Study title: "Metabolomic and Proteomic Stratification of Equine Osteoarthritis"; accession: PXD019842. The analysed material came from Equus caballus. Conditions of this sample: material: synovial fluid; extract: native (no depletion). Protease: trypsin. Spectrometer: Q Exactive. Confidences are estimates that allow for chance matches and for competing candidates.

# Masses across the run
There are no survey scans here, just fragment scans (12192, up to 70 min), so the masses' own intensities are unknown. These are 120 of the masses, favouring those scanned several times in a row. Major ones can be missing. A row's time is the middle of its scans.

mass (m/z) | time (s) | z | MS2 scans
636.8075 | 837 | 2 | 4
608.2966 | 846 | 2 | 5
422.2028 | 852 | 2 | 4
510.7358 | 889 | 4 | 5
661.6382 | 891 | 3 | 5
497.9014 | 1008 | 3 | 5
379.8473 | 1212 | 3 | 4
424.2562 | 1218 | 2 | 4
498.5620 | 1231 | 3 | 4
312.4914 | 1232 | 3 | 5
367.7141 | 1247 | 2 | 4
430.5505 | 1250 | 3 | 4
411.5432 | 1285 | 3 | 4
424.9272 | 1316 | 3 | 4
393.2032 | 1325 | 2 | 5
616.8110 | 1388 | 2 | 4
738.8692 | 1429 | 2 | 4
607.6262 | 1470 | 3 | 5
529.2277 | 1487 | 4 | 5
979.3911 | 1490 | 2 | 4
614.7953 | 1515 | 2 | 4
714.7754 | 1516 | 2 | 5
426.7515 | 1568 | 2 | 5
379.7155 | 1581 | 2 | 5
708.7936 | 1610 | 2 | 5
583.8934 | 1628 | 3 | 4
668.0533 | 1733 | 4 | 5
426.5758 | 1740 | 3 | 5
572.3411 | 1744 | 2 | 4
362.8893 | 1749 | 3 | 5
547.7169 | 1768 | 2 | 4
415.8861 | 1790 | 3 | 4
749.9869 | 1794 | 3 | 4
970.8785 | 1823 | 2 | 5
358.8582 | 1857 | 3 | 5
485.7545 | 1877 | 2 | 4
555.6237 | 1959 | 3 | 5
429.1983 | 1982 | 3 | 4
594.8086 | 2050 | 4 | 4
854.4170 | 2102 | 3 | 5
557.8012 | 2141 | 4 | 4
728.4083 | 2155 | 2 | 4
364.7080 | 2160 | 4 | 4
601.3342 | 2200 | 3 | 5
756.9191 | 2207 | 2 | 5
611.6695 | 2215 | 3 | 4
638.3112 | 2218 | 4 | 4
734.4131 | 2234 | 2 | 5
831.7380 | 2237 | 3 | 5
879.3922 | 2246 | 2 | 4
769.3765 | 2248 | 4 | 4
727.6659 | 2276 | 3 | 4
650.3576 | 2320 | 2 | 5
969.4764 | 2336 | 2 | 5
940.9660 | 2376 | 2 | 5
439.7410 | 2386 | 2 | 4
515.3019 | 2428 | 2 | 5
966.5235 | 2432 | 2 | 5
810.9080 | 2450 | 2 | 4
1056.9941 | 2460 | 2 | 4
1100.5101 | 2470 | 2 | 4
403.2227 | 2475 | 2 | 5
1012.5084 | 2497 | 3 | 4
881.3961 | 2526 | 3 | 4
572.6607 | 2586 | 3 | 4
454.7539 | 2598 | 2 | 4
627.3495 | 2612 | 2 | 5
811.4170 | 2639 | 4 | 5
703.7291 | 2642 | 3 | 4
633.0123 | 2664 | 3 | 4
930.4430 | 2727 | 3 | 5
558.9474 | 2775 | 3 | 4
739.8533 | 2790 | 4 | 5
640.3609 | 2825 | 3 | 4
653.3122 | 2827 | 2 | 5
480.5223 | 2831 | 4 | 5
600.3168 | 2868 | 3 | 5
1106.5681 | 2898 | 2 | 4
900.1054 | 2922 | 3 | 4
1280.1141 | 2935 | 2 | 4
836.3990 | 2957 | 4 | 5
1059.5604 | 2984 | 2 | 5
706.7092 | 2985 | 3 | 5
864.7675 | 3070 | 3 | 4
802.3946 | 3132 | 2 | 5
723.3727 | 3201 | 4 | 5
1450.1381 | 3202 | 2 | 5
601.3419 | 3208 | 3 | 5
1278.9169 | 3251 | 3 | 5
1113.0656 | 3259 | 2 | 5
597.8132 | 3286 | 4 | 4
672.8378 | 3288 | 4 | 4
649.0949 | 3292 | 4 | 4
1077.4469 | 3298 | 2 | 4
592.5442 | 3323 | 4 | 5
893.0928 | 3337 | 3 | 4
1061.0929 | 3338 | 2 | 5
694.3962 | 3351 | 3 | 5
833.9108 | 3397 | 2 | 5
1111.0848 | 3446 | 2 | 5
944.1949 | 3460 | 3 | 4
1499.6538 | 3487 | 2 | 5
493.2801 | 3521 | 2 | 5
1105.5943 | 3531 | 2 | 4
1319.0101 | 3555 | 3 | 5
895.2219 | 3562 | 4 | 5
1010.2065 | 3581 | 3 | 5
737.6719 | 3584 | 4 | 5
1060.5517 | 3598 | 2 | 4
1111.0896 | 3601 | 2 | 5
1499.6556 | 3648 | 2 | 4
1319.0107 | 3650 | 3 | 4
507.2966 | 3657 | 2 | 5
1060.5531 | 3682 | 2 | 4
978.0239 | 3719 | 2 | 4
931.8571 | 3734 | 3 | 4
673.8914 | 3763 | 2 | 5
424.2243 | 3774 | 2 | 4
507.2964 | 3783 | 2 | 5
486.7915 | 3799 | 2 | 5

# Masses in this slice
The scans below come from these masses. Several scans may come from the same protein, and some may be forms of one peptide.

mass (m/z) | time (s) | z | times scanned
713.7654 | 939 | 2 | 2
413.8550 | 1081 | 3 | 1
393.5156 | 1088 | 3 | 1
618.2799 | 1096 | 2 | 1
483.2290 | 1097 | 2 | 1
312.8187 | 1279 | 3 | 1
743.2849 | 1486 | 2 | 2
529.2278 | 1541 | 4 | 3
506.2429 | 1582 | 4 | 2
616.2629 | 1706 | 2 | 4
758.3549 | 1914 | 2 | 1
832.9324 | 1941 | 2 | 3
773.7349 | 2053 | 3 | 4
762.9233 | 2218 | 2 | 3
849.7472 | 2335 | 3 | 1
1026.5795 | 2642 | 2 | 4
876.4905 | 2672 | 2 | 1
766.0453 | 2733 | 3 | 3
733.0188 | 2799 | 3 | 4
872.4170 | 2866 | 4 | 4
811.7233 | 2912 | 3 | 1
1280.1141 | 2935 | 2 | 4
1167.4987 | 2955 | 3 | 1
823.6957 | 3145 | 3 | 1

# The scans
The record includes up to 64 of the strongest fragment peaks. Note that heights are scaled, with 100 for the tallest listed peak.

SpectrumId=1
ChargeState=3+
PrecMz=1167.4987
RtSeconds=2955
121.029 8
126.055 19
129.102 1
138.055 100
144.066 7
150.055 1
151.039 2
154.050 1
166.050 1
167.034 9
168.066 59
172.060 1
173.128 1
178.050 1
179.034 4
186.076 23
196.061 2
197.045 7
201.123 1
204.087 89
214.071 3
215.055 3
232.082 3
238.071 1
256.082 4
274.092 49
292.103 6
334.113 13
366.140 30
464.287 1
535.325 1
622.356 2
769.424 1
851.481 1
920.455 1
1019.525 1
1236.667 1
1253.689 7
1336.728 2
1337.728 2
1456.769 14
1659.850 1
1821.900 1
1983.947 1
What each peak is: 464.287 is y(4); 535.325 is y(5); 622.356 is y(6); 769.424 is y(7); 201.123 is b(2); 129.102 is y(1)-H2O; 920.455 is b(9)-NH3; 1019.525 is b(10)-NH3; 173.128 is a(2); 138.055 is HexNAc fragment; 144.066 is HexNAc fragment; 168.066 is HexNAc-2H2O; 186.076 is HexNAc-H2O; 204.087 is HexNAc; 274.092 is NeuAc-H2O; 292.103 is NeuAc; 366.140 is HexHexNAc; 1253.689 is Y0; 1456.769 is Y1; 1659.850 is Y2; 1821.900 is Y3; 1983.947 is Y4
Candidates:
#1 TVLGN[+2245.7990]FSAFVAK isolated at M+1, probability 0.90
Protein: Albumin (ALB, P35747)

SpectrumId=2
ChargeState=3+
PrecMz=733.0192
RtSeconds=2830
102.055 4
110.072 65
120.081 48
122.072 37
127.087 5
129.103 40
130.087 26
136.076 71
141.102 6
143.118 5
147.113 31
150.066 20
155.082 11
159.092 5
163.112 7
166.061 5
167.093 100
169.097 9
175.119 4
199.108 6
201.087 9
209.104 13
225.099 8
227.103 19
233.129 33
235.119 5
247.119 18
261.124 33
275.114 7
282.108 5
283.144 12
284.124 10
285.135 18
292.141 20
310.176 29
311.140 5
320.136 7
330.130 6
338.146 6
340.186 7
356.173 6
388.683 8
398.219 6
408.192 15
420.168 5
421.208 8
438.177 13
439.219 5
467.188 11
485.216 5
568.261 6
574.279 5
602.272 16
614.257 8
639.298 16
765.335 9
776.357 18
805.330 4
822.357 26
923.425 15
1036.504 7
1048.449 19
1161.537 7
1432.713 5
What each peak is: 147.113 is y(1); 310.176 is y(2); 439.219 is y(3); 568.261 is y(4); 639.298 is y(5); 776.357 is y(6); 388.683 is y(6)^2; 923.425 is y(7); 1036.504 is y(8); 1432.713 is y(12); 292.141 is b(2); 602.272 is b(4); 765.335 is b(5); 822.357 is b(6); 1048.449 is b(8); 1161.537 is b(9); 129.103 is y(1)-H2O; 130.087 is y(1)-NH3; 421.208 is y(3)-H2O; 167.093 is a(1); 574.279 is a(4); 127.087 is internal GP-CO; 155.082 is internal GP; 199.108 is internal PE-CO; 201.087 is internal AE; 209.104 is internal HA; 227.103 is internal PE; 233.129 is internal PY-CO; 261.124 is internal PY; 283.144 is internal YF-CO; 284.124 is internal GPE; 285.135 is internal FH; 311.140 is internal YF; 320.136 is internal HAE-H2O; 330.130 is internal AEE; 338.146 is internal HAE; 340.186 is internal PEL; 356.173 is internal FHA; 398.219 is internal LFH; 408.192 is internal PYF; 467.188 is internal HAEE; 485.216 is internal FHAE; 102.055 is E immonium; 110.072 is H immonium; 120.081 is F immonium; 136.076 is Y immonium
Candidates:
#1 H[+57.0215]PYFYGPELLFHAEEYK, probability 0.55
#2 [+57.0215]-HPYFYGPELLFHAEEYK, probability 0.15
#3 other, probability 0.30
Protein: Albumin (ALB, P35747), if the peptide is right

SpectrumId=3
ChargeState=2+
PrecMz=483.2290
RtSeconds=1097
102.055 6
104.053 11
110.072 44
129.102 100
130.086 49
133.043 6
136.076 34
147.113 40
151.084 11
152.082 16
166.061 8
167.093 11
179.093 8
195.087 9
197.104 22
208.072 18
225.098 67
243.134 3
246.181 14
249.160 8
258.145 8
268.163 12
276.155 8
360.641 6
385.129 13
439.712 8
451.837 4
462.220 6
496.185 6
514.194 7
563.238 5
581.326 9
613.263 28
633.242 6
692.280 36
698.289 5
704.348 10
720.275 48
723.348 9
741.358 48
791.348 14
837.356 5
What each peak is: 147.113 is y(1); 246.181 is y(2); 581.326 is y(5); 741.358 is y(6); 439.712 is y(7)^2; 225.098 is b(2); 385.129 is b(3); 720.275 is b(6); 360.641 is b(6)^2; 129.102 is y(1)-H2O; 130.086 is y(1)-NH3; 723.348 is y(6)-H2O; 197.104 is a(2); 692.280 is a(6); 496.185 is internal C[+57.0215]IAE[+21.9819]; 110.072 is H immonium; 133.043 is C(cam) immonium
Candidates:
#1 SHC[+57.0215]IAEVK plus a sodium ion in place of a proton (+21.982 Da), site not determined, probability 0.90
Protein: Albumin (ALB, P35747)

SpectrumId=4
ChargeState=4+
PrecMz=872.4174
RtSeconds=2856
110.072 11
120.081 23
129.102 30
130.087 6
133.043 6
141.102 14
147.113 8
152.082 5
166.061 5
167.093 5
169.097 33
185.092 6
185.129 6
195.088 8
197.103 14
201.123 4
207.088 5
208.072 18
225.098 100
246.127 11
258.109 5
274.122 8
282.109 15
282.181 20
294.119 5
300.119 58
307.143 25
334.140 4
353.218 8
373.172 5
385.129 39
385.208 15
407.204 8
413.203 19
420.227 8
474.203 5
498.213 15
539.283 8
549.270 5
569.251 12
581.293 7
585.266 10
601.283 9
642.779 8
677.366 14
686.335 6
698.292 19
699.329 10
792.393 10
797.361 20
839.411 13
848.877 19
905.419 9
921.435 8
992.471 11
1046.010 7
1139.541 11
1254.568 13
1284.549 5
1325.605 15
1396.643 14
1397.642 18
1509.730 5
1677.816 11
Against scan 3, the neutral mass is about 2521.20 Da heavier. Recurring here: that scan's b(2), b(3) and y(1).
What each peak is: 147.113 is y(1); 307.143 is y(2); 420.227 is y(3); 549.270 is y(4); 677.366 is y(5); 792.393 is y(6); 921.435 is y(7); 992.471 is y(8); 1139.541 is y(9); 1254.568 is y(10); 1325.605 is y(11); 1396.643 is y(12); 1509.730 is y(13); 1677.816 is y(15); 839.411 is y(15)^2; 225.098 is b(2); 385.129 is b(3); 498.213 is b(4); 569.251 is b(5); 698.292 is b(6); 797.361 is b(7); 585.266 is b(10)^2; 1284.549 is b(11); 642.779 is b(11)^2; 1397.642 is b(12); 848.877 is b(15)^2; 905.419 is b(16)^2; 1046.010 is b(19)^2; 129.102 is y(1)-H2O; 130.087 is y(1)-NH3; 207.088 is b(2)-H2O; 197.103 is a(2); 141.102 is internal PA-CO; 169.097 is internal PA; 185.092 is internal PS; 185.129 is internal IA; 246.127 is internal C[+57.0215]I-CO; 258.109 is internal AAD; 274.122 is internal C[+57.0215]I; 282.109 is internal PSD-H2O; 282.181 is internal LPA; 300.119 is internal PSD; 334.140 is internal ADF; 353.218 is internal PALA; 373.172 is internal KED; 413.203 is internal DLPS; 474.203 is internal C[+57.0215]IAE; 539.283 is internal PALAAD; 581.293 is internal PSDLPA; 110.072 is H immonium; 120.081 is F immonium; 133.043 is C(cam) immonium
Candidates:
#1 SHC[+57.0215]IAEVKEDDLPSDLPALAADFAEDKEIC[+57.0215]K, probability 0.99
Protein: Albumin (ALB, P35747)

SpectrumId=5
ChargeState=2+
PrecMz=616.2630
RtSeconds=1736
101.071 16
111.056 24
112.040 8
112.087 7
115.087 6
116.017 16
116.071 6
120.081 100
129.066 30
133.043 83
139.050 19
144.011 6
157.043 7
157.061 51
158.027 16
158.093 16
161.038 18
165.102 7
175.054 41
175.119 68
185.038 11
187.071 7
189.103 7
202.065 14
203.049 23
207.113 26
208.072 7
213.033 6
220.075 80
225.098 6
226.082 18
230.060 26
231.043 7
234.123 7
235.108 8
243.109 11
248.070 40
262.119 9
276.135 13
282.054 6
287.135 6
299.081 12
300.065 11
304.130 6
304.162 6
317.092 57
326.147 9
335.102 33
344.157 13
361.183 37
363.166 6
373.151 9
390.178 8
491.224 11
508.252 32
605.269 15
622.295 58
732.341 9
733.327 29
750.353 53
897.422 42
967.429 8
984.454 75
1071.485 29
What each peak is: 175.119 is y(1); 304.162 is y(2); 361.183 is y(3); 508.252 is y(4); 622.295 is y(5); 750.353 is y(6); 897.422 is y(7); 984.454 is y(8); 1071.485 is y(9); 248.070 is b(2); 335.102 is b(3); 158.093 is y(1)-NH3; 287.135 is y(2)-NH3; 344.157 is y(3)-NH3; 491.224 is y(4)-NH3; 605.269 is y(5)-NH3; 732.341 is y(6)-H2O; 733.327 is y(6)-NH3; 967.429 is y(8)-NH3; 230.060 is b(2)-H2O; 317.092 is b(3)-H2O; 133.043 is a(1); 220.075 is a(2); 187.071 is internal GE; 207.113 is internal SF-CO; 234.123 is internal NF-CO; 235.108 is internal SF; 243.109 is internal QN; 262.119 is internal NF; 276.135 is internal FQ; 363.166 is internal SFQ; 390.178 is internal FQN; 101.071 is Q immonium; 112.087 is R-NH3 immonium; 120.081 is F immonium
Candidates:
#1 C[+57.0215]SSFQNFGER, probability 0.99
Protein: Albumin (ALB, P35747)

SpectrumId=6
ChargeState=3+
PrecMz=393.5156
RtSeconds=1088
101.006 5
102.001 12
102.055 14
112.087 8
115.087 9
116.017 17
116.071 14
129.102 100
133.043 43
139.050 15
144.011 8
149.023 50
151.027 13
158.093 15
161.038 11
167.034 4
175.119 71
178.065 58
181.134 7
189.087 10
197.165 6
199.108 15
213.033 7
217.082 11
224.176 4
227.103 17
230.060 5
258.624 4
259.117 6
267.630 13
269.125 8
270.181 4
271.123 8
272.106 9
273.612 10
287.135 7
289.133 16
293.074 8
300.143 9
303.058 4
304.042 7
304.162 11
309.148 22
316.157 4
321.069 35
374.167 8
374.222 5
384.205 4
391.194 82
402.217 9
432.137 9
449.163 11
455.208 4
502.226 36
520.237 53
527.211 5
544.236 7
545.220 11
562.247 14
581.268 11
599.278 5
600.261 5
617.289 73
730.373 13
What each peak is: 175.119 is y(1); 304.162 is y(2); 391.194 is y(3); 520.237 is y(4); 617.289 is y(5); 309.148 is y(5)^2; 730.373 is y(6); 321.069 is b(2); 449.163 is b(3); 562.247 is b(4); 158.093 is y(1)-NH3; 287.135 is y(2)-NH3; 374.167 is y(3)-NH3; 502.226 is y(4)-H2O; 599.278 is y(5)-H2O; 600.261 is y(5)-NH3; 300.143 is y(5)-H2O^2; 303.058 is b(2)-H2O; 432.137 is b(3)-NH3; 544.236 is b(4)-H2O; 545.220 is b(4)-NH3; 133.043 is a(1); 293.074 is a(2); 189.087 is internal ES-CO; 199.108 is internal PE-CO; 217.082 is internal ES; 227.103 is internal PE; 289.133 is internal C[+57.0215]K; 402.217 is internal C[+57.0215]KL; 102.055 is E immonium; 112.087 is R-NH3 immonium
Candidates:
#1 C[+57.0215]C[+57.0215]KLPESER, probability 0.99
Protein: Albumin (ALB, P35747)

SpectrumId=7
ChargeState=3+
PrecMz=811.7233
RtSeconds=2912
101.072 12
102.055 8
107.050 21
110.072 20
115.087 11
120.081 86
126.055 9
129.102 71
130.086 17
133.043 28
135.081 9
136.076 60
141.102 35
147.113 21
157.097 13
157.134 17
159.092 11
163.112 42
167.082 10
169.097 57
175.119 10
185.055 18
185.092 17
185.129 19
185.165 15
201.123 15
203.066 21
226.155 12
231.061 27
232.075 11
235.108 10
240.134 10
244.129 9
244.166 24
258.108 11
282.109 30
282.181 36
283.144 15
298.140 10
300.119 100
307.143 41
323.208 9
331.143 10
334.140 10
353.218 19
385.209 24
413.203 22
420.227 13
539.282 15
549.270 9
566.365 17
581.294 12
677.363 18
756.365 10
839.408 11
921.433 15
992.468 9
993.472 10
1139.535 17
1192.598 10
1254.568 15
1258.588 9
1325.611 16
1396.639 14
Compared with scan 4, the neutral mass is about 1053.49 Da lighter. The peaks in common include that scan's y(5), y(7), y(8), y(9), y(10), y(11), y(12) and y(15)^2. Shifted by that mass: that scan's b(11) to 231.061 (b(2) here).
What each peak is: 147.113 is y(1); 307.143 is y(2); 420.227 is y(3); 549.270 is y(4); 677.363 is y(5); 921.433 is y(7); 992.468 is y(8); 1139.535 is y(9); 1254.568 is y(10); 1325.611 is y(11); 1396.639 is y(12); 839.408 is y(15)^2; 231.061 is b(2); 129.102 is y(1)-H2O; 130.086 is y(1)-NH3; 203.066 is a(2); 258.108 is internal AAD; 282.109 is internal PSD-H2O; 282.181 is internal LPA; 300.119 is internal PSD; 334.140 is internal ADF; 353.218 is internal PALA; 413.203 is internal DLPS; 539.282 is internal PALAAD; 581.294 is internal PSDLPA; 102.055 is E immonium; 120.081 is F immonium; 133.043 is C(cam) immonium; 993.472 is y(8) M+1
Candidates:
#1 DDLPSDLPALAADFAEDKEIC[+57.0215]K, probability 0.99
Protein: Albumin (ALB, P35747)

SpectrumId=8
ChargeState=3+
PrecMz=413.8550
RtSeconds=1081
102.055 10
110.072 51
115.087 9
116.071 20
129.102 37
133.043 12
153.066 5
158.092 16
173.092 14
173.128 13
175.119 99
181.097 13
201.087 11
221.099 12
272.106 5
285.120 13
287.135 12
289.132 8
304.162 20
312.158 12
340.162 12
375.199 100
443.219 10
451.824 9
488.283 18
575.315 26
What each peak is: 175.119 is y(1); 304.162 is y(2); 375.199 is y(3); 488.283 is y(4); 575.315 is y(5); 289.132 is b(2); 158.092 is y(1)-NH3; 287.135 is y(2)-NH3; 272.106 is b(2)-NH3; 173.092 is internal AE-CO; 201.087 is internal AE; 102.055 is E immonium; 133.043 is C(cam) immonium
Candidates:
#1 KC[+57.0215]C[+57.0215]TDSLAER, probability 0.99
Protein: Albumin (ALB, P35747)

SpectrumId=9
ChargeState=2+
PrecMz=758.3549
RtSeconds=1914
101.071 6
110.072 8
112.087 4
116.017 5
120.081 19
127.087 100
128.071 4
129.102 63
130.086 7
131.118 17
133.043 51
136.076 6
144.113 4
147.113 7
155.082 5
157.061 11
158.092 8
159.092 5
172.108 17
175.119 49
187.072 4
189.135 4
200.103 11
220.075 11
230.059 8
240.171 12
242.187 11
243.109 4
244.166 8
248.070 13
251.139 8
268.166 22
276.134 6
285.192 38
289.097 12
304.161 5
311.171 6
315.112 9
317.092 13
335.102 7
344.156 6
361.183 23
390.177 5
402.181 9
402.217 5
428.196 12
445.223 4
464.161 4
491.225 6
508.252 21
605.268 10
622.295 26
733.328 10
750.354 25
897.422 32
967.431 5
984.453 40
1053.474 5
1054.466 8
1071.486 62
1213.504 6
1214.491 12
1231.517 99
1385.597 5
Relative to scan 5, the neutral mass is about 284.18 Da heavier. The peaks in common include that scan's y(2), y(3), y(4), y(5), y(6), y(7), y(8) and y(9).
What each peak is: 175.119 is y(1); 304.161 is y(2); 361.183 is y(3); 508.252 is y(4); 622.295 is y(5); 750.354 is y(6); 897.422 is y(7); 984.453 is y(8); 1071.486 is y(9); 1231.517 is y(10); 285.192 is b(2); 445.223 is b(3); 158.092 is y(1)-NH3; 344.156 is y(3)-NH3; 491.225 is y(4)-NH3; 605.268 is y(5)-NH3; 733.328 is y(6)-NH3; 967.431 is y(8)-NH3; 1053.474 is y(9)-H2O; 1054.466 is y(9)-NH3; 1213.504 is y(10)-H2O; 1214.491 is y(10)-NH3; 268.166 is b(2)-NH3; 428.196 is b(3)-NH3; 129.102 is a(1); 187.072 is internal GE; 220.075 is internal C[+57.0215]S-CO; 230.059 is internal C[+57.0215]S-H2O; 243.109 is internal QN; 248.070 is internal C[+57.0215]S; 276.134 is internal FQ; 317.092 is internal C[+57.0215]SS-H2O; 335.102 is internal C[+57.0215]SS; 390.177 is internal FQN; 101.071 is Q immonium; 112.087 is R-NH3 immonium; 120.081 is F immonium; 133.043 is C(cam) immonium
Candidates:
#1 [+43.0058]-LKC[+57.0215]SSFQNFGER, probability 0.75
#2 LK[+43.0058]C[+57.0215]SSFQNFGER, probability 0.15
Protein: Albumin (ALB, P35747)

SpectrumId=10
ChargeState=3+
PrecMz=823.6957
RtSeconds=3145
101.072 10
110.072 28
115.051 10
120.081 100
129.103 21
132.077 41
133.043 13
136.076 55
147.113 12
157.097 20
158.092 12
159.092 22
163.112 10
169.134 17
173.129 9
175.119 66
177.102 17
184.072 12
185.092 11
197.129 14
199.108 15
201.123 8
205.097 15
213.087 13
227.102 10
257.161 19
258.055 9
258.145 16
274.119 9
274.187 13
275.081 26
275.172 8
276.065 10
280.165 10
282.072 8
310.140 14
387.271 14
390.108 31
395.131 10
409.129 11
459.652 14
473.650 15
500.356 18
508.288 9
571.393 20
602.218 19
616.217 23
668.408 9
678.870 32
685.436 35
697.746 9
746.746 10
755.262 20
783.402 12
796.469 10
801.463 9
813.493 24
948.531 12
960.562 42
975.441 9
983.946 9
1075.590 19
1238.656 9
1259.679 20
What each peak is: 175.119 is y(1); 274.187 is y(2); 387.271 is y(3); 500.356 is y(4); 571.393 is y(5); 685.436 is y(6); 813.493 is y(7); 960.562 is y(8); 1075.590 is y(9); 1238.656 is y(10); 983.946 is y(16)^2; 275.081 is b(2); 390.108 is b(3); 158.092 is y(1)-NH3; 257.161 is y(2)-NH3; 668.408 is y(6)-NH3; 796.469 is y(7)-NH3; 975.441 is y(16)-NH3^2; 258.055 is b(2)-NH3; 129.103 is internal VG-CO; 157.097 is internal VG; 276.065 is internal C[+57.0215]D; 101.072 is Q immonium; 120.081 is F immonium; 133.043 is C(cam) immonium; 136.076 is Y immonium
Candidates:
#1 NC[+57.0215]DLFEEVGEYDFQNALIVR plus a calcium ion in place of two protons (+37.947 Da), site not determined, probability 0.90
Protein: Albumin (ALB, P35747)

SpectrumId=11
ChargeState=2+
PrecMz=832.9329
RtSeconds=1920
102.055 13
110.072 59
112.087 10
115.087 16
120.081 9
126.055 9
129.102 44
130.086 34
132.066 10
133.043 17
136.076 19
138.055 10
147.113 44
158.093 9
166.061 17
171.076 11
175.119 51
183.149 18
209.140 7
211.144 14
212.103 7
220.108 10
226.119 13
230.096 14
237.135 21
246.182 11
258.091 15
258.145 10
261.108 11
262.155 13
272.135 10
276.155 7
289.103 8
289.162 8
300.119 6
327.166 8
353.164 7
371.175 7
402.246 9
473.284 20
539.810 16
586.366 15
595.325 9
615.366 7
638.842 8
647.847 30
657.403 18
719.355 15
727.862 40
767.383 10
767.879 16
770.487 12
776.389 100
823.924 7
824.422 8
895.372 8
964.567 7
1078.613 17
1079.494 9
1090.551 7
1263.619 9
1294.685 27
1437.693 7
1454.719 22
What each peak is: 175.119 is y(1); 289.162 is y(2); 402.246 is y(3); 473.284 is y(4); 586.366 is y(5); 657.403 is y(6); 770.487 is y(7); 964.567 is y(8); 1078.613 is y(9); 539.810 is y(9)^2; 1294.685 is y(11); 647.847 is y(11)^2; 1454.719 is y(12); 727.862 is y(12)^2; 776.389 is y(13)^2; 211.144 is b(2); 371.175 is b(3); 895.372 is b(7); 1079.494 is b(9); 1263.619 is b(11); 158.093 is y(1)-NH3; 272.135 is y(2)-NH3; 595.325 is y(10)-H2O^2; 638.842 is y(11)-H2O^2; 1437.693 is y(12)-NH3; 719.355 is y(12)-NH3^2; 767.383 is y(13)-H2O^2; 767.879 is y(13)-NH3^2; 353.164 is b(3)-H2O; 183.149 is a(2); 823.924 is precursor-H2O^2; 824.422 is precursor-NH3^2; 230.096 is internal PC[+57.0215]-CO; 258.091 is internal PC[+57.0215]; 102.055 is E immonium; 110.072 is H immonium; 112.087 is R-NH3 immonium; 133.043 is C(cam) immonium
Candidates:
#1 LPC[+57.0215]SENH[+57.0215]LALALNR, probability 0.90
Protein: Albumin (ALB, P35747)

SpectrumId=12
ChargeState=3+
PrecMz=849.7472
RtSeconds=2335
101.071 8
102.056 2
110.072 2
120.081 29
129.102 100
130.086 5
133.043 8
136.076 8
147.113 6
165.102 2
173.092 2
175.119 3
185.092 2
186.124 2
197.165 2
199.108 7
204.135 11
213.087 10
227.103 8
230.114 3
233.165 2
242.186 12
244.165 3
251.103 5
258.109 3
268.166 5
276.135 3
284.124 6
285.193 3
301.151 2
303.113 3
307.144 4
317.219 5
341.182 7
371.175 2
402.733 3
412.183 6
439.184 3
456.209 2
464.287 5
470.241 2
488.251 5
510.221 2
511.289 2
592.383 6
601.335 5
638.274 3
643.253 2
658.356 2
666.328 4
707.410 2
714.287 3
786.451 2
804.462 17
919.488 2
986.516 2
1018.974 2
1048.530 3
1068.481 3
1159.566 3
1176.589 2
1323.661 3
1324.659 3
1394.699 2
What each peak is: 147.113 is y(1); 204.135 is y(2); 317.219 is y(3); 464.287 is y(4); 592.383 is y(5); 707.410 is y(6); 804.462 is y(7); 402.733 is y(7)^2; 919.488 is y(8); 1048.530 is y(9); 1176.589 is y(10); 1323.661 is y(11); 1394.699 is y(12); 1018.974 is y(18)^2; 285.193 is b(2); 511.289 is b(4); 130.086 is y(1)-NH3; 186.124 is y(2)-H2O; 786.451 is y(7)-H2O; 1159.566 is y(10)-NH3; 268.166 is b(2)-NH3; 129.102 is a(1); 185.092 is internal PD-CO; 199.108 is internal PE-CO; 213.087 is internal PD; 227.103 is internal PE; 230.114 is internal QE-CO; 258.109 is internal QE; 276.135 is internal FQ; 284.124 is internal PDA; 303.113 is internal C[+57.0215]AA; 341.182 is internal PDK; 412.183 is internal PDAQ; 439.184 is internal PEPD; 456.209 is internal DPDK; 488.251 is internal PDKF; 510.221 is internal PEPDA; 601.335 is internal PDKFL; 638.274 is internal PEPDAQ; 643.253 is internal PDAQC[+57.0215]A; 658.356 is internal PDKFLG; 101.071 is Q immonium; 102.056 is E immonium; 120.081 is F immonium; 133.043 is C(cam) immonium; 1324.659 is y(11) M+1
Candidates:
#1 [+43.0058]-LKPEPDAQC[+57.0215]AAFQEDPDKFLGK, probability 0.85
#2 other, probability 0.15
Protein: Albumin (ALB, P35747)

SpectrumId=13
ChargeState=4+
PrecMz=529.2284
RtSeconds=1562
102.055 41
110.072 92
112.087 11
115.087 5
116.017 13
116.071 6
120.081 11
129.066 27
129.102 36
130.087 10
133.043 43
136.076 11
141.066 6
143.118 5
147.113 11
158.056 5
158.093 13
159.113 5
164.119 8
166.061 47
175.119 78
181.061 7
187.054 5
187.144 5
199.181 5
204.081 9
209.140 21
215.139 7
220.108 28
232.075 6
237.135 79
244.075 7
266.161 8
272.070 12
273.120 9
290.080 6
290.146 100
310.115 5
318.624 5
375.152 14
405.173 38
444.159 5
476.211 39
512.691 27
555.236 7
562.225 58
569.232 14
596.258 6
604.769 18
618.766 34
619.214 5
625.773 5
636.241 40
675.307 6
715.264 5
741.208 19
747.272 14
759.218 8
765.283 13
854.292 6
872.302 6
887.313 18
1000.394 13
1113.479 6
What each peak is: 175.119 is y(1); 290.146 is y(2); 405.173 is y(3); 476.211 is y(4); 636.241 is y(5); 318.624 is y(5)^2; 765.283 is y(6); 237.135 is b(2); 562.225 is b(9)^2; 375.152 is b(9)^3; 618.766 is b(10)^2; 675.307 is b(11)^2; 158.093 is y(1)-NH3; 273.120 is y(2)-NH3; 619.214 is y(5)-NH3; 310.115 is y(5)-NH3^2; 747.272 is y(6)-H2O; 209.140 is a(2); 204.081 is internal C[+57.0215]A-CO; 232.075 is internal C[+57.0215]A; 266.161 is internal HK; 272.070 is internal EC[+57.0215]-H2O; 290.080 is internal EC[+57.0215]; 555.236 is internal HKEC[+57.0215]; 102.055 is E immonium; 110.072 is H immonium; 112.087 is R-NH3 immonium; 133.043 is C(cam) immonium
Candidates:
#1 VHKEC[+57.0215]C[+57.0215]HGDLLEC[+57.0215]ADDR, probability 0.99
Protein: Albumin (ALB, P35747)

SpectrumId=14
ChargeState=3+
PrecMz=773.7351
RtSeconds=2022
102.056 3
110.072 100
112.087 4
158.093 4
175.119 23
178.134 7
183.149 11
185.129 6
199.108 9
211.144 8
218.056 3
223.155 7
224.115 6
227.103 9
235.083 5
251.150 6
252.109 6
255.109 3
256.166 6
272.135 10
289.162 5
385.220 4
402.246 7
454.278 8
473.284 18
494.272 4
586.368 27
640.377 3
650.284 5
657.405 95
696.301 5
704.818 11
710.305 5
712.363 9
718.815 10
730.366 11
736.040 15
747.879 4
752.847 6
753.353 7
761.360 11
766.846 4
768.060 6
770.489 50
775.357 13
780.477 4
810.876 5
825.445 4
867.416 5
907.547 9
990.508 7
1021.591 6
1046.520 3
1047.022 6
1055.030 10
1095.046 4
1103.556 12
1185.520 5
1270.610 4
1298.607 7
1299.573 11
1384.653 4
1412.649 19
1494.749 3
Against scan 11, the neutral mass is about 654.33 Da heavier. Shared peaks include scan 11's b(2), y(1), y(2), y(3), y(4), y(5), y(6) and y(7). Shifted by that mass, divided by the ion's charge: scan 11's y(12)^2 to 1055.030 (y(18)^2 here), y(13)^2 to 1103.556 (y(19)^2 here).
What each peak is: 175.119 is y(1); 289.162 is y(2); 402.246 is y(3); 473.284 is y(4); 586.368 is y(5); 657.405 is y(6); 770.489 is y(7); 907.547 is y(8); 454.278 is y(8)^2; 1021.591 is y(9); 1494.749 is y(13); 747.879 is y(13)^2; 990.508 is y(17)^2; 1055.030 is y(18)^2; 1103.556 is y(19)^2; 736.040 is y(19)^3; 211.144 is b(2); 712.363 is b(6); 825.445 is b(7); 1298.607 is b(11); 1412.649 is b(12); 775.357 is b(13)^2; 867.416 is b(15)^2; 158.093 is y(1)-NH3; 272.135 is y(2)-NH3; 385.220 is y(3)-NH3; 640.377 is y(6)-NH3; 1046.520 is y(18)-NH3^2; 1095.046 is y(19)-NH3^2; 766.846 is b(13)-NH3^2; 183.149 is a(2); 1270.610 is a(11); 1384.653 is a(12); 768.060 is precursor-NH3^3; 185.129 is internal LA; 199.108 is internal PE-CO; 223.155 is internal HL-CO; 224.115 is internal NH-CO; 227.103 is internal PE; 251.150 is internal HL; 252.109 is internal NH; 256.166 is internal ALA; 102.056 is E immonium; 110.072 is H immonium; 112.087 is R-NH3 immonium; 1047.022 is y(18)-NH3^2 M+1
Candidates:
#1 LPESERLPC[+57.0215]SENHLALALNR, probability 0.99
Protein: Albumin (ALB, P35747)

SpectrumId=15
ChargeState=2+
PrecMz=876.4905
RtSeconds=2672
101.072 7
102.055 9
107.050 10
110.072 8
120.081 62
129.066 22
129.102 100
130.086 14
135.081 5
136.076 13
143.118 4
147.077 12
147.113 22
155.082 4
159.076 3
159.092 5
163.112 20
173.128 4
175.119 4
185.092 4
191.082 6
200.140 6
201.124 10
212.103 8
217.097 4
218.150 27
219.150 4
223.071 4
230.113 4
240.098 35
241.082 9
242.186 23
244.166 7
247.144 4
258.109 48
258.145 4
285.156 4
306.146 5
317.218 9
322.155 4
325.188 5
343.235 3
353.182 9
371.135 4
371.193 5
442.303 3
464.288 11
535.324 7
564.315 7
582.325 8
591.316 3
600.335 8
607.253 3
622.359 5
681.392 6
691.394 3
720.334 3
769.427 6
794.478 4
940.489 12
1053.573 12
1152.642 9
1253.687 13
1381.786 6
What each peak is: 147.113 is y(1); 218.150 is y(2); 317.218 is y(3); 464.288 is y(4); 535.324 is y(5); 622.359 is y(6); 769.427 is y(7); 940.489 is y(9); 1053.573 is y(10); 1152.642 is y(11); 1253.687 is y(12); 1381.786 is y(13); 691.394 is y(13)^2; 258.109 is b(2); 371.193 is b(3); 600.335 is b(5); 129.102 is y(1)-H2O; 130.086 is y(1)-NH3; 200.140 is y(2)-H2O; 201.124 is y(2)-NH3; 240.098 is b(2)-H2O; 241.082 is b(2)-NH3; 353.182 is b(3)-H2O; 582.325 is b(5)-H2O; 681.392 is b(6)-H2O; 794.478 is b(7)-H2O; 102.055 is a(1); 230.113 is a(2); 159.076 is internal SA; 219.150 is internal FV-CO; 242.186 is internal LK; 247.144 is internal FV; 285.156 is internal LGN; 306.146 is internal FSA; 343.235 is internal LKT; 442.303 is internal LKTV; 101.072 is Q immonium; 120.081 is F immonium
Candidates:
#1 EQLKTVLGNFSAFVAK, probability 0.99
Protein: Albumin (ALB, P35747)

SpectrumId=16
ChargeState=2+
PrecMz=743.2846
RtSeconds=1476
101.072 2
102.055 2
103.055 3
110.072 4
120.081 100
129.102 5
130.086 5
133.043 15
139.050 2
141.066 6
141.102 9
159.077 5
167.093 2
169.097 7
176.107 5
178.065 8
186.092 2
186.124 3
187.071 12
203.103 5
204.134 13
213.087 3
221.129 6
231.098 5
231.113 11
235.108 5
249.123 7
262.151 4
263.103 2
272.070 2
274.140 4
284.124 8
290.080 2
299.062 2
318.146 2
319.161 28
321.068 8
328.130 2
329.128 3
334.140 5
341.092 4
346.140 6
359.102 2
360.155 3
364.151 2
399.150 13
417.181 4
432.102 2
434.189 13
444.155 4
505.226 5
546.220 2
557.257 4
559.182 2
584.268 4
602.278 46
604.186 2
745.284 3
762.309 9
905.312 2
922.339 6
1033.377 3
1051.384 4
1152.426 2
What each peak is: 204.134 is y(1); 319.161 is y(2); 434.189 is y(3); 505.226 is y(4); 602.278 is y(5); 762.309 is y(6); 922.339 is y(7); 1051.384 is y(8); 1152.426 is y(9); 187.071 is b(2); 334.140 is b(3); 186.124 is y(1)-H2O; 584.268 is y(5)-H2O; 745.284 is y(6)-NH3; 905.312 is y(7)-NH3; 1033.377 is y(8)-H2O; 417.181 is b(4)-H2O; 546.220 is b(5)-H2O; 159.077 is a(2); 141.102 is internal PA-CO; 169.097 is internal PA; 203.103 is internal TE-CO; 213.087 is internal TE-H2O; 221.129 is internal FT-CO; 231.098 is internal TE; 231.113 is internal FT-H2O; 235.108 is internal DF-CO; 249.123 is internal FT; 263.103 is internal DF; 272.070 is internal EC[+57.0215]-H2O; 284.124 is internal PAD; 290.080 is internal EC[+57.0215]; 321.068 is internal C[+57.0215]C[+57.0215]; 329.128 is internal C[+57.0215]PA; 346.140 is internal DFT-H2O; 364.151 is internal DFT; 399.150 is internal PADD; 444.155 is internal C[+57.0215]PAD; 102.055 is E immonium; 120.081 is F immonium; 133.043 is C(cam) immonium
Candidates:
#1 ADFTEC[+57.0215]C[+57.0215]PADDK[+57.0215], probability 0.45
#2 ADFTEC[+57.0215]C[+57.0215]PADD[+57.0215]K, probability 0.30
#3 other, probability 0.25
Protein: Albumin (ALB, P35747), if the peptide is right

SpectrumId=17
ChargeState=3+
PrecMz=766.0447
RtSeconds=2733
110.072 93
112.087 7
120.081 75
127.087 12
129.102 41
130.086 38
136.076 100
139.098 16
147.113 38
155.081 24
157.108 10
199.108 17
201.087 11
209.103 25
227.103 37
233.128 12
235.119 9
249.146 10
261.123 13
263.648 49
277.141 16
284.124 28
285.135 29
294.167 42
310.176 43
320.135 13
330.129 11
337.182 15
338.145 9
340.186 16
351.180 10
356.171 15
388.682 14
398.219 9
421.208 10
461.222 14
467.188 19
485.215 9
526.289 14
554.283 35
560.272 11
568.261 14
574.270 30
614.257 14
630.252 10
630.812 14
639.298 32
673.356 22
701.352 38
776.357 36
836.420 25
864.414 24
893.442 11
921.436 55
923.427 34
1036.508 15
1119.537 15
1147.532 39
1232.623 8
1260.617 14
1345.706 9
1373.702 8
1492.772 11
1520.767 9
What each peak is: 147.113 is y(1); 310.176 is y(2); 568.261 is y(4); 639.298 is y(5); 776.357 is y(6); 388.682 is y(6)^2; 923.427 is y(7); 1036.508 is y(8); 294.167 is b(2); 554.283 is b(4); 701.352 is b(5); 351.180 is b(5)^2; 864.414 is b(6); 921.436 is b(7); 461.222 is b(7)^2; 1147.532 is b(9); 574.270 is b(9)^2; 1260.617 is b(10); 630.812 is b(10)^2; 1373.702 is b(11); 1520.767 is b(12); 129.102 is y(1)-H2O; 130.086 is y(1)-NH3; 421.208 is y(3)-H2O; 277.141 is b(2)-NH3; 526.289 is a(4); 673.356 is a(5); 836.420 is a(6); 893.442 is a(7); 1119.537 is a(9); 1232.623 is a(10); 1345.706 is a(11); 1492.772 is a(12); 127.087 is internal GP-CO; 155.081 is internal GP; 199.108 is internal PE-CO; 201.087 is internal AE; 209.103 is internal HA; 227.103 is internal PE; 233.128 is internal PY-CO; 235.119 is internal HP; 261.123 is internal PY; 284.124 is internal GPE; 285.135 is internal FH; 320.135 is internal HAE-H2O; 330.129 is internal AEE; 338.145 is internal HAE; 340.186 is internal PEL; 356.171 is internal FHA; 398.219 is internal LFH; 467.188 is internal HAEE; 485.215 is internal FHAE; 110.072 is H immonium; 112.087 is R-NH3 immonium; 120.081 is F immonium; 136.076 is Y immonium
Candidates:
#1 RHPYFYGPELLFHAEEYK, probability 0.99
Protein: Albumin (ALB, P35747)

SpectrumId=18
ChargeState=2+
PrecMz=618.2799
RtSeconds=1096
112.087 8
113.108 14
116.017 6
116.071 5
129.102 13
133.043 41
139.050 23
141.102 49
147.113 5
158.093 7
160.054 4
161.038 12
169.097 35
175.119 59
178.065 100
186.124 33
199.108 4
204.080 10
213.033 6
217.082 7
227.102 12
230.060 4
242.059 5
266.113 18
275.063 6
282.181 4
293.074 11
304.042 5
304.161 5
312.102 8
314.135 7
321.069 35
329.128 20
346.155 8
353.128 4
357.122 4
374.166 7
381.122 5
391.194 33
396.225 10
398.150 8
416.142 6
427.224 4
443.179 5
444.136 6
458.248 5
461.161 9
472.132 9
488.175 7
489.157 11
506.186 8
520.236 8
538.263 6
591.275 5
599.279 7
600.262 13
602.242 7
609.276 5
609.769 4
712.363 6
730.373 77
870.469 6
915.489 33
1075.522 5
Relative to scan 6, this peptide measures about 57.02 Da heavier. The peaks in common include scan 6's b(2), y(1), y(2), y(3), y(4) and y(6). Shifted by that mass: that scan's b(3) to 506.186.
What each peak is: 175.119 is y(1); 304.161 is y(2); 391.194 is y(3); 520.236 is y(4); 730.373 is y(6); 915.489 is y(7); 458.248 is y(7)^2; 1075.522 is y(8); 538.263 is y(8)^2; 321.069 is b(2); 506.186 is b(3); 158.093 is y(1)-NH3; 374.166 is y(3)-NH3; 599.279 is y(5)-H2O; 600.262 is y(5)-NH3; 712.363 is y(6)-H2O; 488.175 is b(3)-H2O; 489.157 is b(3)-NH3; 602.242 is b(4)-NH3; 133.043 is a(1); 293.074 is a(2); 609.276 is precursor-H2O^2; 609.769 is precursor-NH3^2; 199.108 is internal PE-CO; 217.082 is internal ES; 227.102 is internal PE; 314.135 is internal PES; 346.155 is internal C[+57.0215]K[+57.0215]; 443.179 is internal PESE; 112.087 is R-NH3 immonium
Candidates:
#1 C[+57.0215]C[+57.0215]K[+57.0215]LPESER, probability 0.90
Protein: Albumin (ALB, P35747)

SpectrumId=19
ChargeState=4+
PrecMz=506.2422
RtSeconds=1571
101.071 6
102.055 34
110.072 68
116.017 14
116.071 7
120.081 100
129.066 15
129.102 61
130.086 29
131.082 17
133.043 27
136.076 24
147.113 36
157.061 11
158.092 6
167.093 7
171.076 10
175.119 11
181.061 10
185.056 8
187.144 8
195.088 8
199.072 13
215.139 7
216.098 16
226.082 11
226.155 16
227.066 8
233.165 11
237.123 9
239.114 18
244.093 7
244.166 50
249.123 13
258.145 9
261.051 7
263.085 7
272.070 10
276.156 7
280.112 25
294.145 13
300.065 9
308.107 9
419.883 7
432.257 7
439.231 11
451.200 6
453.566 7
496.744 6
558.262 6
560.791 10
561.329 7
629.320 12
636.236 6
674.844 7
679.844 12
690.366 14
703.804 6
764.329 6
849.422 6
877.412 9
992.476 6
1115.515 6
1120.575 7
What each peak is: 147.113 is y(1); 244.166 is y(2); 439.231 is y(7)^2; 992.476 is y(8); 496.744 is y(8)^2; 1120.575 is y(9); 560.791 is y(9)^2; 629.320 is y(10)^2; 419.883 is y(10)^3; 679.844 is y(11)^2; 453.566 is y(11)^3; 244.093 is b(2); 129.102 is y(1)-H2O; 130.086 is y(1)-NH3; 226.155 is y(2)-H2O; 226.082 is b(2)-H2O; 227.066 is b(2)-NH3; 216.098 is a(2); 187.144 is internal LT-CO; 215.139 is internal LT; 239.114 is internal TH; 280.112 is internal C[+57.0215]F-CO; 308.107 is internal C[+57.0215]F; 102.055 is E immonium; 110.072 is H immonium; 120.081 is F immonium; 133.043 is C(cam) immonium
Candidates:
#1 NEC[+57.0215]FLTHKDDH[+57.0215]PNLPK, probability 0.60
#2 NEC[+57.0215]FLTHKDD[+57.0215]HPNLPK, probability 0.15
#3 other, probability 0.25
Protein: Albumin (ALB, P35747), if the peptide is right

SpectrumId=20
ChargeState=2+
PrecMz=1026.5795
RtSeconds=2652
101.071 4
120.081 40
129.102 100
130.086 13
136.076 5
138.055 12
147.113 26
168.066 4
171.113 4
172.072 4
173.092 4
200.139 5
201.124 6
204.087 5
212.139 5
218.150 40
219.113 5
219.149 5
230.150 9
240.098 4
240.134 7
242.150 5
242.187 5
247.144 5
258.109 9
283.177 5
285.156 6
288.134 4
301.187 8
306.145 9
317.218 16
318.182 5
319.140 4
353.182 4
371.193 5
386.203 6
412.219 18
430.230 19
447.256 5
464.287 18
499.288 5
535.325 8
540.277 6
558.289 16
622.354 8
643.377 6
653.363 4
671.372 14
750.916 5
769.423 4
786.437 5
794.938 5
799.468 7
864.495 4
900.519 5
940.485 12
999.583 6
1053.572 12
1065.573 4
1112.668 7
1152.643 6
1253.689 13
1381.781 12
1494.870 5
Compared with scan 15, the neutral mass is about 300.18 Da heavier. Shared peaks include that scan's y(5), y(6), y(7), y(9), y(10), y(11), y(12) and y(13). Shifted by that mass: that scan's b(2) to 558.289 (b(5) here), b(3) to 671.372 (b(6) here), b(5) to 900.519 (b(8) here).
What each peak is: 147.113 is y(1); 218.150 is y(2); 317.218 is y(3); 464.287 is y(4); 535.325 is y(5); 622.354 is y(6); 769.423 is y(7); 940.485 is y(9); 1053.572 is y(10); 1152.643 is y(11); 1253.689 is y(12); 1381.781 is y(13); 1494.870 is y(14); 173.092 is b(2); 301.187 is b(3); 430.230 is b(4); 558.289 is b(5); 671.372 is b(6); 799.468 is b(7); 900.519 is b(8); 999.583 is b(9); 1112.668 is b(10); 794.938 is b(15)^2; 129.102 is y(1)-H2O; 130.086 is y(1)-NH3; 200.139 is y(2)-H2O; 201.124 is y(2)-NH3; 447.256 is y(4)-NH3; 283.177 is b(3)-H2O; 412.219 is b(4)-H2O; 540.277 is b(5)-H2O; 653.363 is b(6)-H2O; 643.377 is a(6); 171.113 is internal LG; 172.072 is internal GN; 212.139 is internal TK-H2O; 219.113 is internal AF; 219.149 is internal FV-CO; 230.150 is internal TK; 240.098 is internal EQ-H2O; 242.150 is internal QL; 242.187 is internal LK; 247.144 is internal FV; 258.109 is internal EQ; 285.156 is internal LGN; 288.134 is internal FSA-H2O; 306.145 is internal FSA; 318.182 is internal AFV; 319.140 is internal GNF; 353.182 is internal EQL-H2O; 371.193 is internal EQL; 386.203 is internal KEQ; 499.288 is internal KEQL; 101.071 is Q immonium; 120.081 is F immonium
Candidates:
#1 ATKEQLKTVLGNFSAFVAK, probability 0.99
Protein: Albumin (ALB, P35747)

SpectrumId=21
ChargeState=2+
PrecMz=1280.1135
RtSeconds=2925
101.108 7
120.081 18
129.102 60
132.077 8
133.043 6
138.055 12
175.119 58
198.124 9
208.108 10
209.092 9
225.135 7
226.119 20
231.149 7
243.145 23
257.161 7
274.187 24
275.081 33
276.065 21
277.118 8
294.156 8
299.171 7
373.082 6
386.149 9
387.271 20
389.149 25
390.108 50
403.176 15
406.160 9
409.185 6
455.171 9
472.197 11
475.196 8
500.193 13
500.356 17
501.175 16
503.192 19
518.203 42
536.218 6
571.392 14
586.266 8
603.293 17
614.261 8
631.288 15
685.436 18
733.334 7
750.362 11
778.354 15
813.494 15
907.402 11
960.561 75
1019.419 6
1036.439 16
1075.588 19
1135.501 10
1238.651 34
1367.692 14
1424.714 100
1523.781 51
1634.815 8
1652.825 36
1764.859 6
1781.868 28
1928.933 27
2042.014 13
Relative to scan 10, this peptide measures about 90.15 Da heavier. The peaks in common include scan 10's y(3), y(4), y(5), y(6), y(7), y(8), y(9) and y(10).
What each peak is: 175.119 is y(1); 274.187 is y(2); 387.271 is y(3); 500.356 is y(4); 571.392 is y(5); 685.436 is y(6); 813.494 is y(7); 960.561 is y(8); 1075.588 is y(9); 1238.651 is y(10); 1367.692 is y(11); 1424.714 is y(12); 1523.781 is y(13); 1652.825 is y(14); 1781.868 is y(15); 1928.933 is y(16); 2042.014 is y(17); 243.145 is b(2); 403.176 is b(3); 518.203 is b(4); 631.288 is b(5); 778.354 is b(6); 907.402 is b(7); 1036.439 is b(8); 1135.501 is b(9); 257.161 is y(2)-NH3; 1634.815 is y(14)-H2O; 225.135 is b(2)-H2O; 226.119 is b(2)-NH3; 386.149 is b(3)-NH3; 500.193 is b(4)-H2O; 501.175 is b(4)-NH3; 614.261 is b(5)-NH3; 1019.419 is b(8)-NH3; 101.108 is a(1); 603.293 is a(5); 750.362 is a(6); 275.081 is internal NC[+57.0215]; 276.065 is internal C[+57.0215]D; 277.118 is internal FE; 299.171 is internal NAL; 389.149 is internal C[+57.0215]DL; 390.108 is internal NC[+57.0215]D; 406.160 is internal FEE; 503.192 is internal NC[+57.0215]DL; 536.218 is internal C[+57.0215]DLF; 120.081 is F immonium; 133.043 is C(cam) immonium
Candidates:
#1 KNC[+57.0215]DLFEEVGEYDFQNALIVR, probability 0.99
Protein: Albumin (ALB, P35747)

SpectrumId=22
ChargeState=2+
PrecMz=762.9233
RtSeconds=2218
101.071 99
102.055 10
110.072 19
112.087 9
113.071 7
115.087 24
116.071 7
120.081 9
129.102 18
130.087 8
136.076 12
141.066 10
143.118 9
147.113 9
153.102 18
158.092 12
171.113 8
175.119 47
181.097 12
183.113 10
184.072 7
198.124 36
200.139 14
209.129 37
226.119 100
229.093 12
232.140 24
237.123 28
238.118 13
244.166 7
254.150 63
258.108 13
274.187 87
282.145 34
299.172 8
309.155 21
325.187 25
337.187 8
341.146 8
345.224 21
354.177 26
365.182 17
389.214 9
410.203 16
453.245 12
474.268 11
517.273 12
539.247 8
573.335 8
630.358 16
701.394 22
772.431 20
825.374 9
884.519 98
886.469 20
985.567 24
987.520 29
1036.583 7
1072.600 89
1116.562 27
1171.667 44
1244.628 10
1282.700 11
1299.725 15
What each peak is: 175.119 is y(1); 232.140 is y(2); 345.224 is y(3); 474.268 is y(4); 573.335 is y(5); 884.519 is y(8); 985.567 is y(9); 1072.600 is y(10); 1171.667 is y(11); 1299.725 is y(12); 226.119 is b(2); 354.177 is b(3); 453.245 is b(4); 158.092 is y(1)-NH3; 1282.700 is y(12)-NH3; 101.071 is a(1); 198.124 is a(2); 143.118 is internal IG-CO; 171.113 is internal IG; 325.187 is internal PQV; 102.055 is E immonium; 112.087 is R-NH3 immonium
Candidates:
#1 [+57.0215]-APQVSTPTLVEIGR, probability 0.65
#2 other, probability 0.35
Protein: Albumin (ALB, P35747), if the peptide is right

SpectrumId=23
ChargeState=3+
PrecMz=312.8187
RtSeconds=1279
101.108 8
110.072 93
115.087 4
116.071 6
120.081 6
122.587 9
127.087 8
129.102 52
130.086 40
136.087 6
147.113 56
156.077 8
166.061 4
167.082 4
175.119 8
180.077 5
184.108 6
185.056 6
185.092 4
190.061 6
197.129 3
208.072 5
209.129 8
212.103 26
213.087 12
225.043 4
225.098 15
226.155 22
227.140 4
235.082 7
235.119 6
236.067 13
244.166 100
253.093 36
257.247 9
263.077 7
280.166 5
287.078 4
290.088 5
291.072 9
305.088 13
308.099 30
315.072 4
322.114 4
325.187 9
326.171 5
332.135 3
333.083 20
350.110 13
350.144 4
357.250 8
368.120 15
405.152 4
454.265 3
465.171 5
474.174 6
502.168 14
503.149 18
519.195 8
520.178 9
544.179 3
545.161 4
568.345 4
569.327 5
What each peak is: 147.113 is y(1); 244.166 is y(2); 122.587 is y(2)^2; 357.250 is y(3); 569.327 is y(5); 368.120 is b(3); 465.171 is b(4); 129.102 is y(1)-H2O; 130.086 is y(1)-NH3; 226.155 is y(2)-H2O; 227.140 is y(2)-NH3; 454.265 is y(4)-H2O; 350.110 is b(3)-H2O; 185.092 is internal PN[+0.9840]-CO; 213.087 is internal PN[+0.9840]; 225.098 is internal DH-CO; 235.119 is internal HP; 253.093 is internal DH; 326.171 is internal PN[+0.9840]L; 350.144 is internal DHP; 101.108 is K immonium; 110.072 is H immonium
Candidates:
#1 DDHPN[+0.9840]LPK, probability 0.90
#2 DHDPN[+0.9840]LPK, probability 0.05
Protein: Albumin (ALB, P35747)

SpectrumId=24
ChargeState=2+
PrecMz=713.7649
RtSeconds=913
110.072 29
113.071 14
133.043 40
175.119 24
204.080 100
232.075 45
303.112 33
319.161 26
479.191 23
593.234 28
What each peak is: 319.161 is y(2); 479.191 is y(3); 593.234 is y(4); 232.075 is b(2); 303.112 is b(3); 133.043 is a(1); 204.080 is a(2)
Candidates:
#1 C[+57.0215]AADESAENC[+57.0215]D[+57.0215]K, probability 0.35
#2 other, probability 0.65
Protein: Albumin (ALB, P35747), if the peptide is right

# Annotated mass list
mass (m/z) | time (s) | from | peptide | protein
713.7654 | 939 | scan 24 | C[+57.0215]AADESAENC[+57.0215]D[+57.0215]K (only a guess) | ALB, if the peptide is right
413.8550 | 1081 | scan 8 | KC[+57.0215]C[+57.0215]TDSLAER | ALB
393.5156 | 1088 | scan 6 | C[+57.0215]C[+57.0215]KLPESER | ALB
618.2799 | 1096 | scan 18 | C[+57.0215]C[+57.0215]K[+57.0215]LPESER | ALB
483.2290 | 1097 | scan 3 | SHC[+57.0215]IAEVK and a sodium ion in place of a proton (+21.982 Da), position not fixed by the fragments | ALB
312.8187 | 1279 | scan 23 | DDHPN[+0.9840]LPK | ALB
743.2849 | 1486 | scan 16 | ADFTEC[+57.0215]C[+57.0215]PADDK[+57.0215] (only a guess) | ALB, if the peptide is right
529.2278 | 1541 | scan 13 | VHKEC[+57.0215]C[+57.0215]HGDLLEC[+57.0215]ADDR | ALB
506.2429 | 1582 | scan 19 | NEC[+57.0215]FLTHKDDH[+57.0215]PNLPK (uncertain) | ALB, if the peptide is right
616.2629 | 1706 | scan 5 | C[+57.0215]SSFQNFGER | ALB
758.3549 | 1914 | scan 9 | [+43.0058]-LKC[+57.0215]SSFQNFGER (site uncertain) | ALB
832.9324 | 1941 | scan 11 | LPC[+57.0215]SENH[+57.0215]LALALNR | ALB
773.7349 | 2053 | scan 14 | LPESERLPC[+57.0215]SENHLALALNR | ALB
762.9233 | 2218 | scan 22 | [+57.0215]-APQVSTPTLVEIGR (uncertain) | ALB, if the peptide is right
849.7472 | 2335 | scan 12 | [+43.0058]-LKPEPDAQC[+57.0215]AAFQEDPDKFLGK | ALB
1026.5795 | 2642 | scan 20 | ATKEQLKTVLGNFSAFVAK | ALB
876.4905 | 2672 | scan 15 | EQLKTVLGNFSAFVAK | ALB
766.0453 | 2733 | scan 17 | RHPYFYGPELLFHAEEYK | ALB
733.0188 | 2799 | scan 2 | H[+57.0215]PYFYGPELLFHAEEYK (uncertain) | ALB, if the peptide is right
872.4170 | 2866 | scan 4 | SHC[+57.0215]IAEVKEDDLPSDLPALAADFAEDKEIC[+57.0215]K | ALB
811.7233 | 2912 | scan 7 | DDLPSDLPALAADFAEDKEIC[+57.0215]K | ALB
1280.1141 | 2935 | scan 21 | KNC[+57.0215]DLFEEVGEYDFQNALIVR | ALB
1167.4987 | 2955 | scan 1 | TVLGN[+2245.7990]FSAFVAK isolated at M+1 | ALB
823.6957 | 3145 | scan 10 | NC[+57.0215]DLFEEVGEYDFQNALIVR + a calcium ion in place of two protons (+37.947 Da) (site open) | ALB

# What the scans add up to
- Scans 1, 3, 4, 5, 6, 7, 8, 9, 10, 11, 12, 13, 14, 15, 17, 18, 20, 21 and 23: 18 peptides of Albumin (ALB, P35747). These scans cover residues 131-160, 168-185, 221-232, 264-280, 310-340, 413-433, 460-482, 498-507 and 562-580 of its 607 residues. Scans 2, 16, 19, 22 and 24 may belong here too.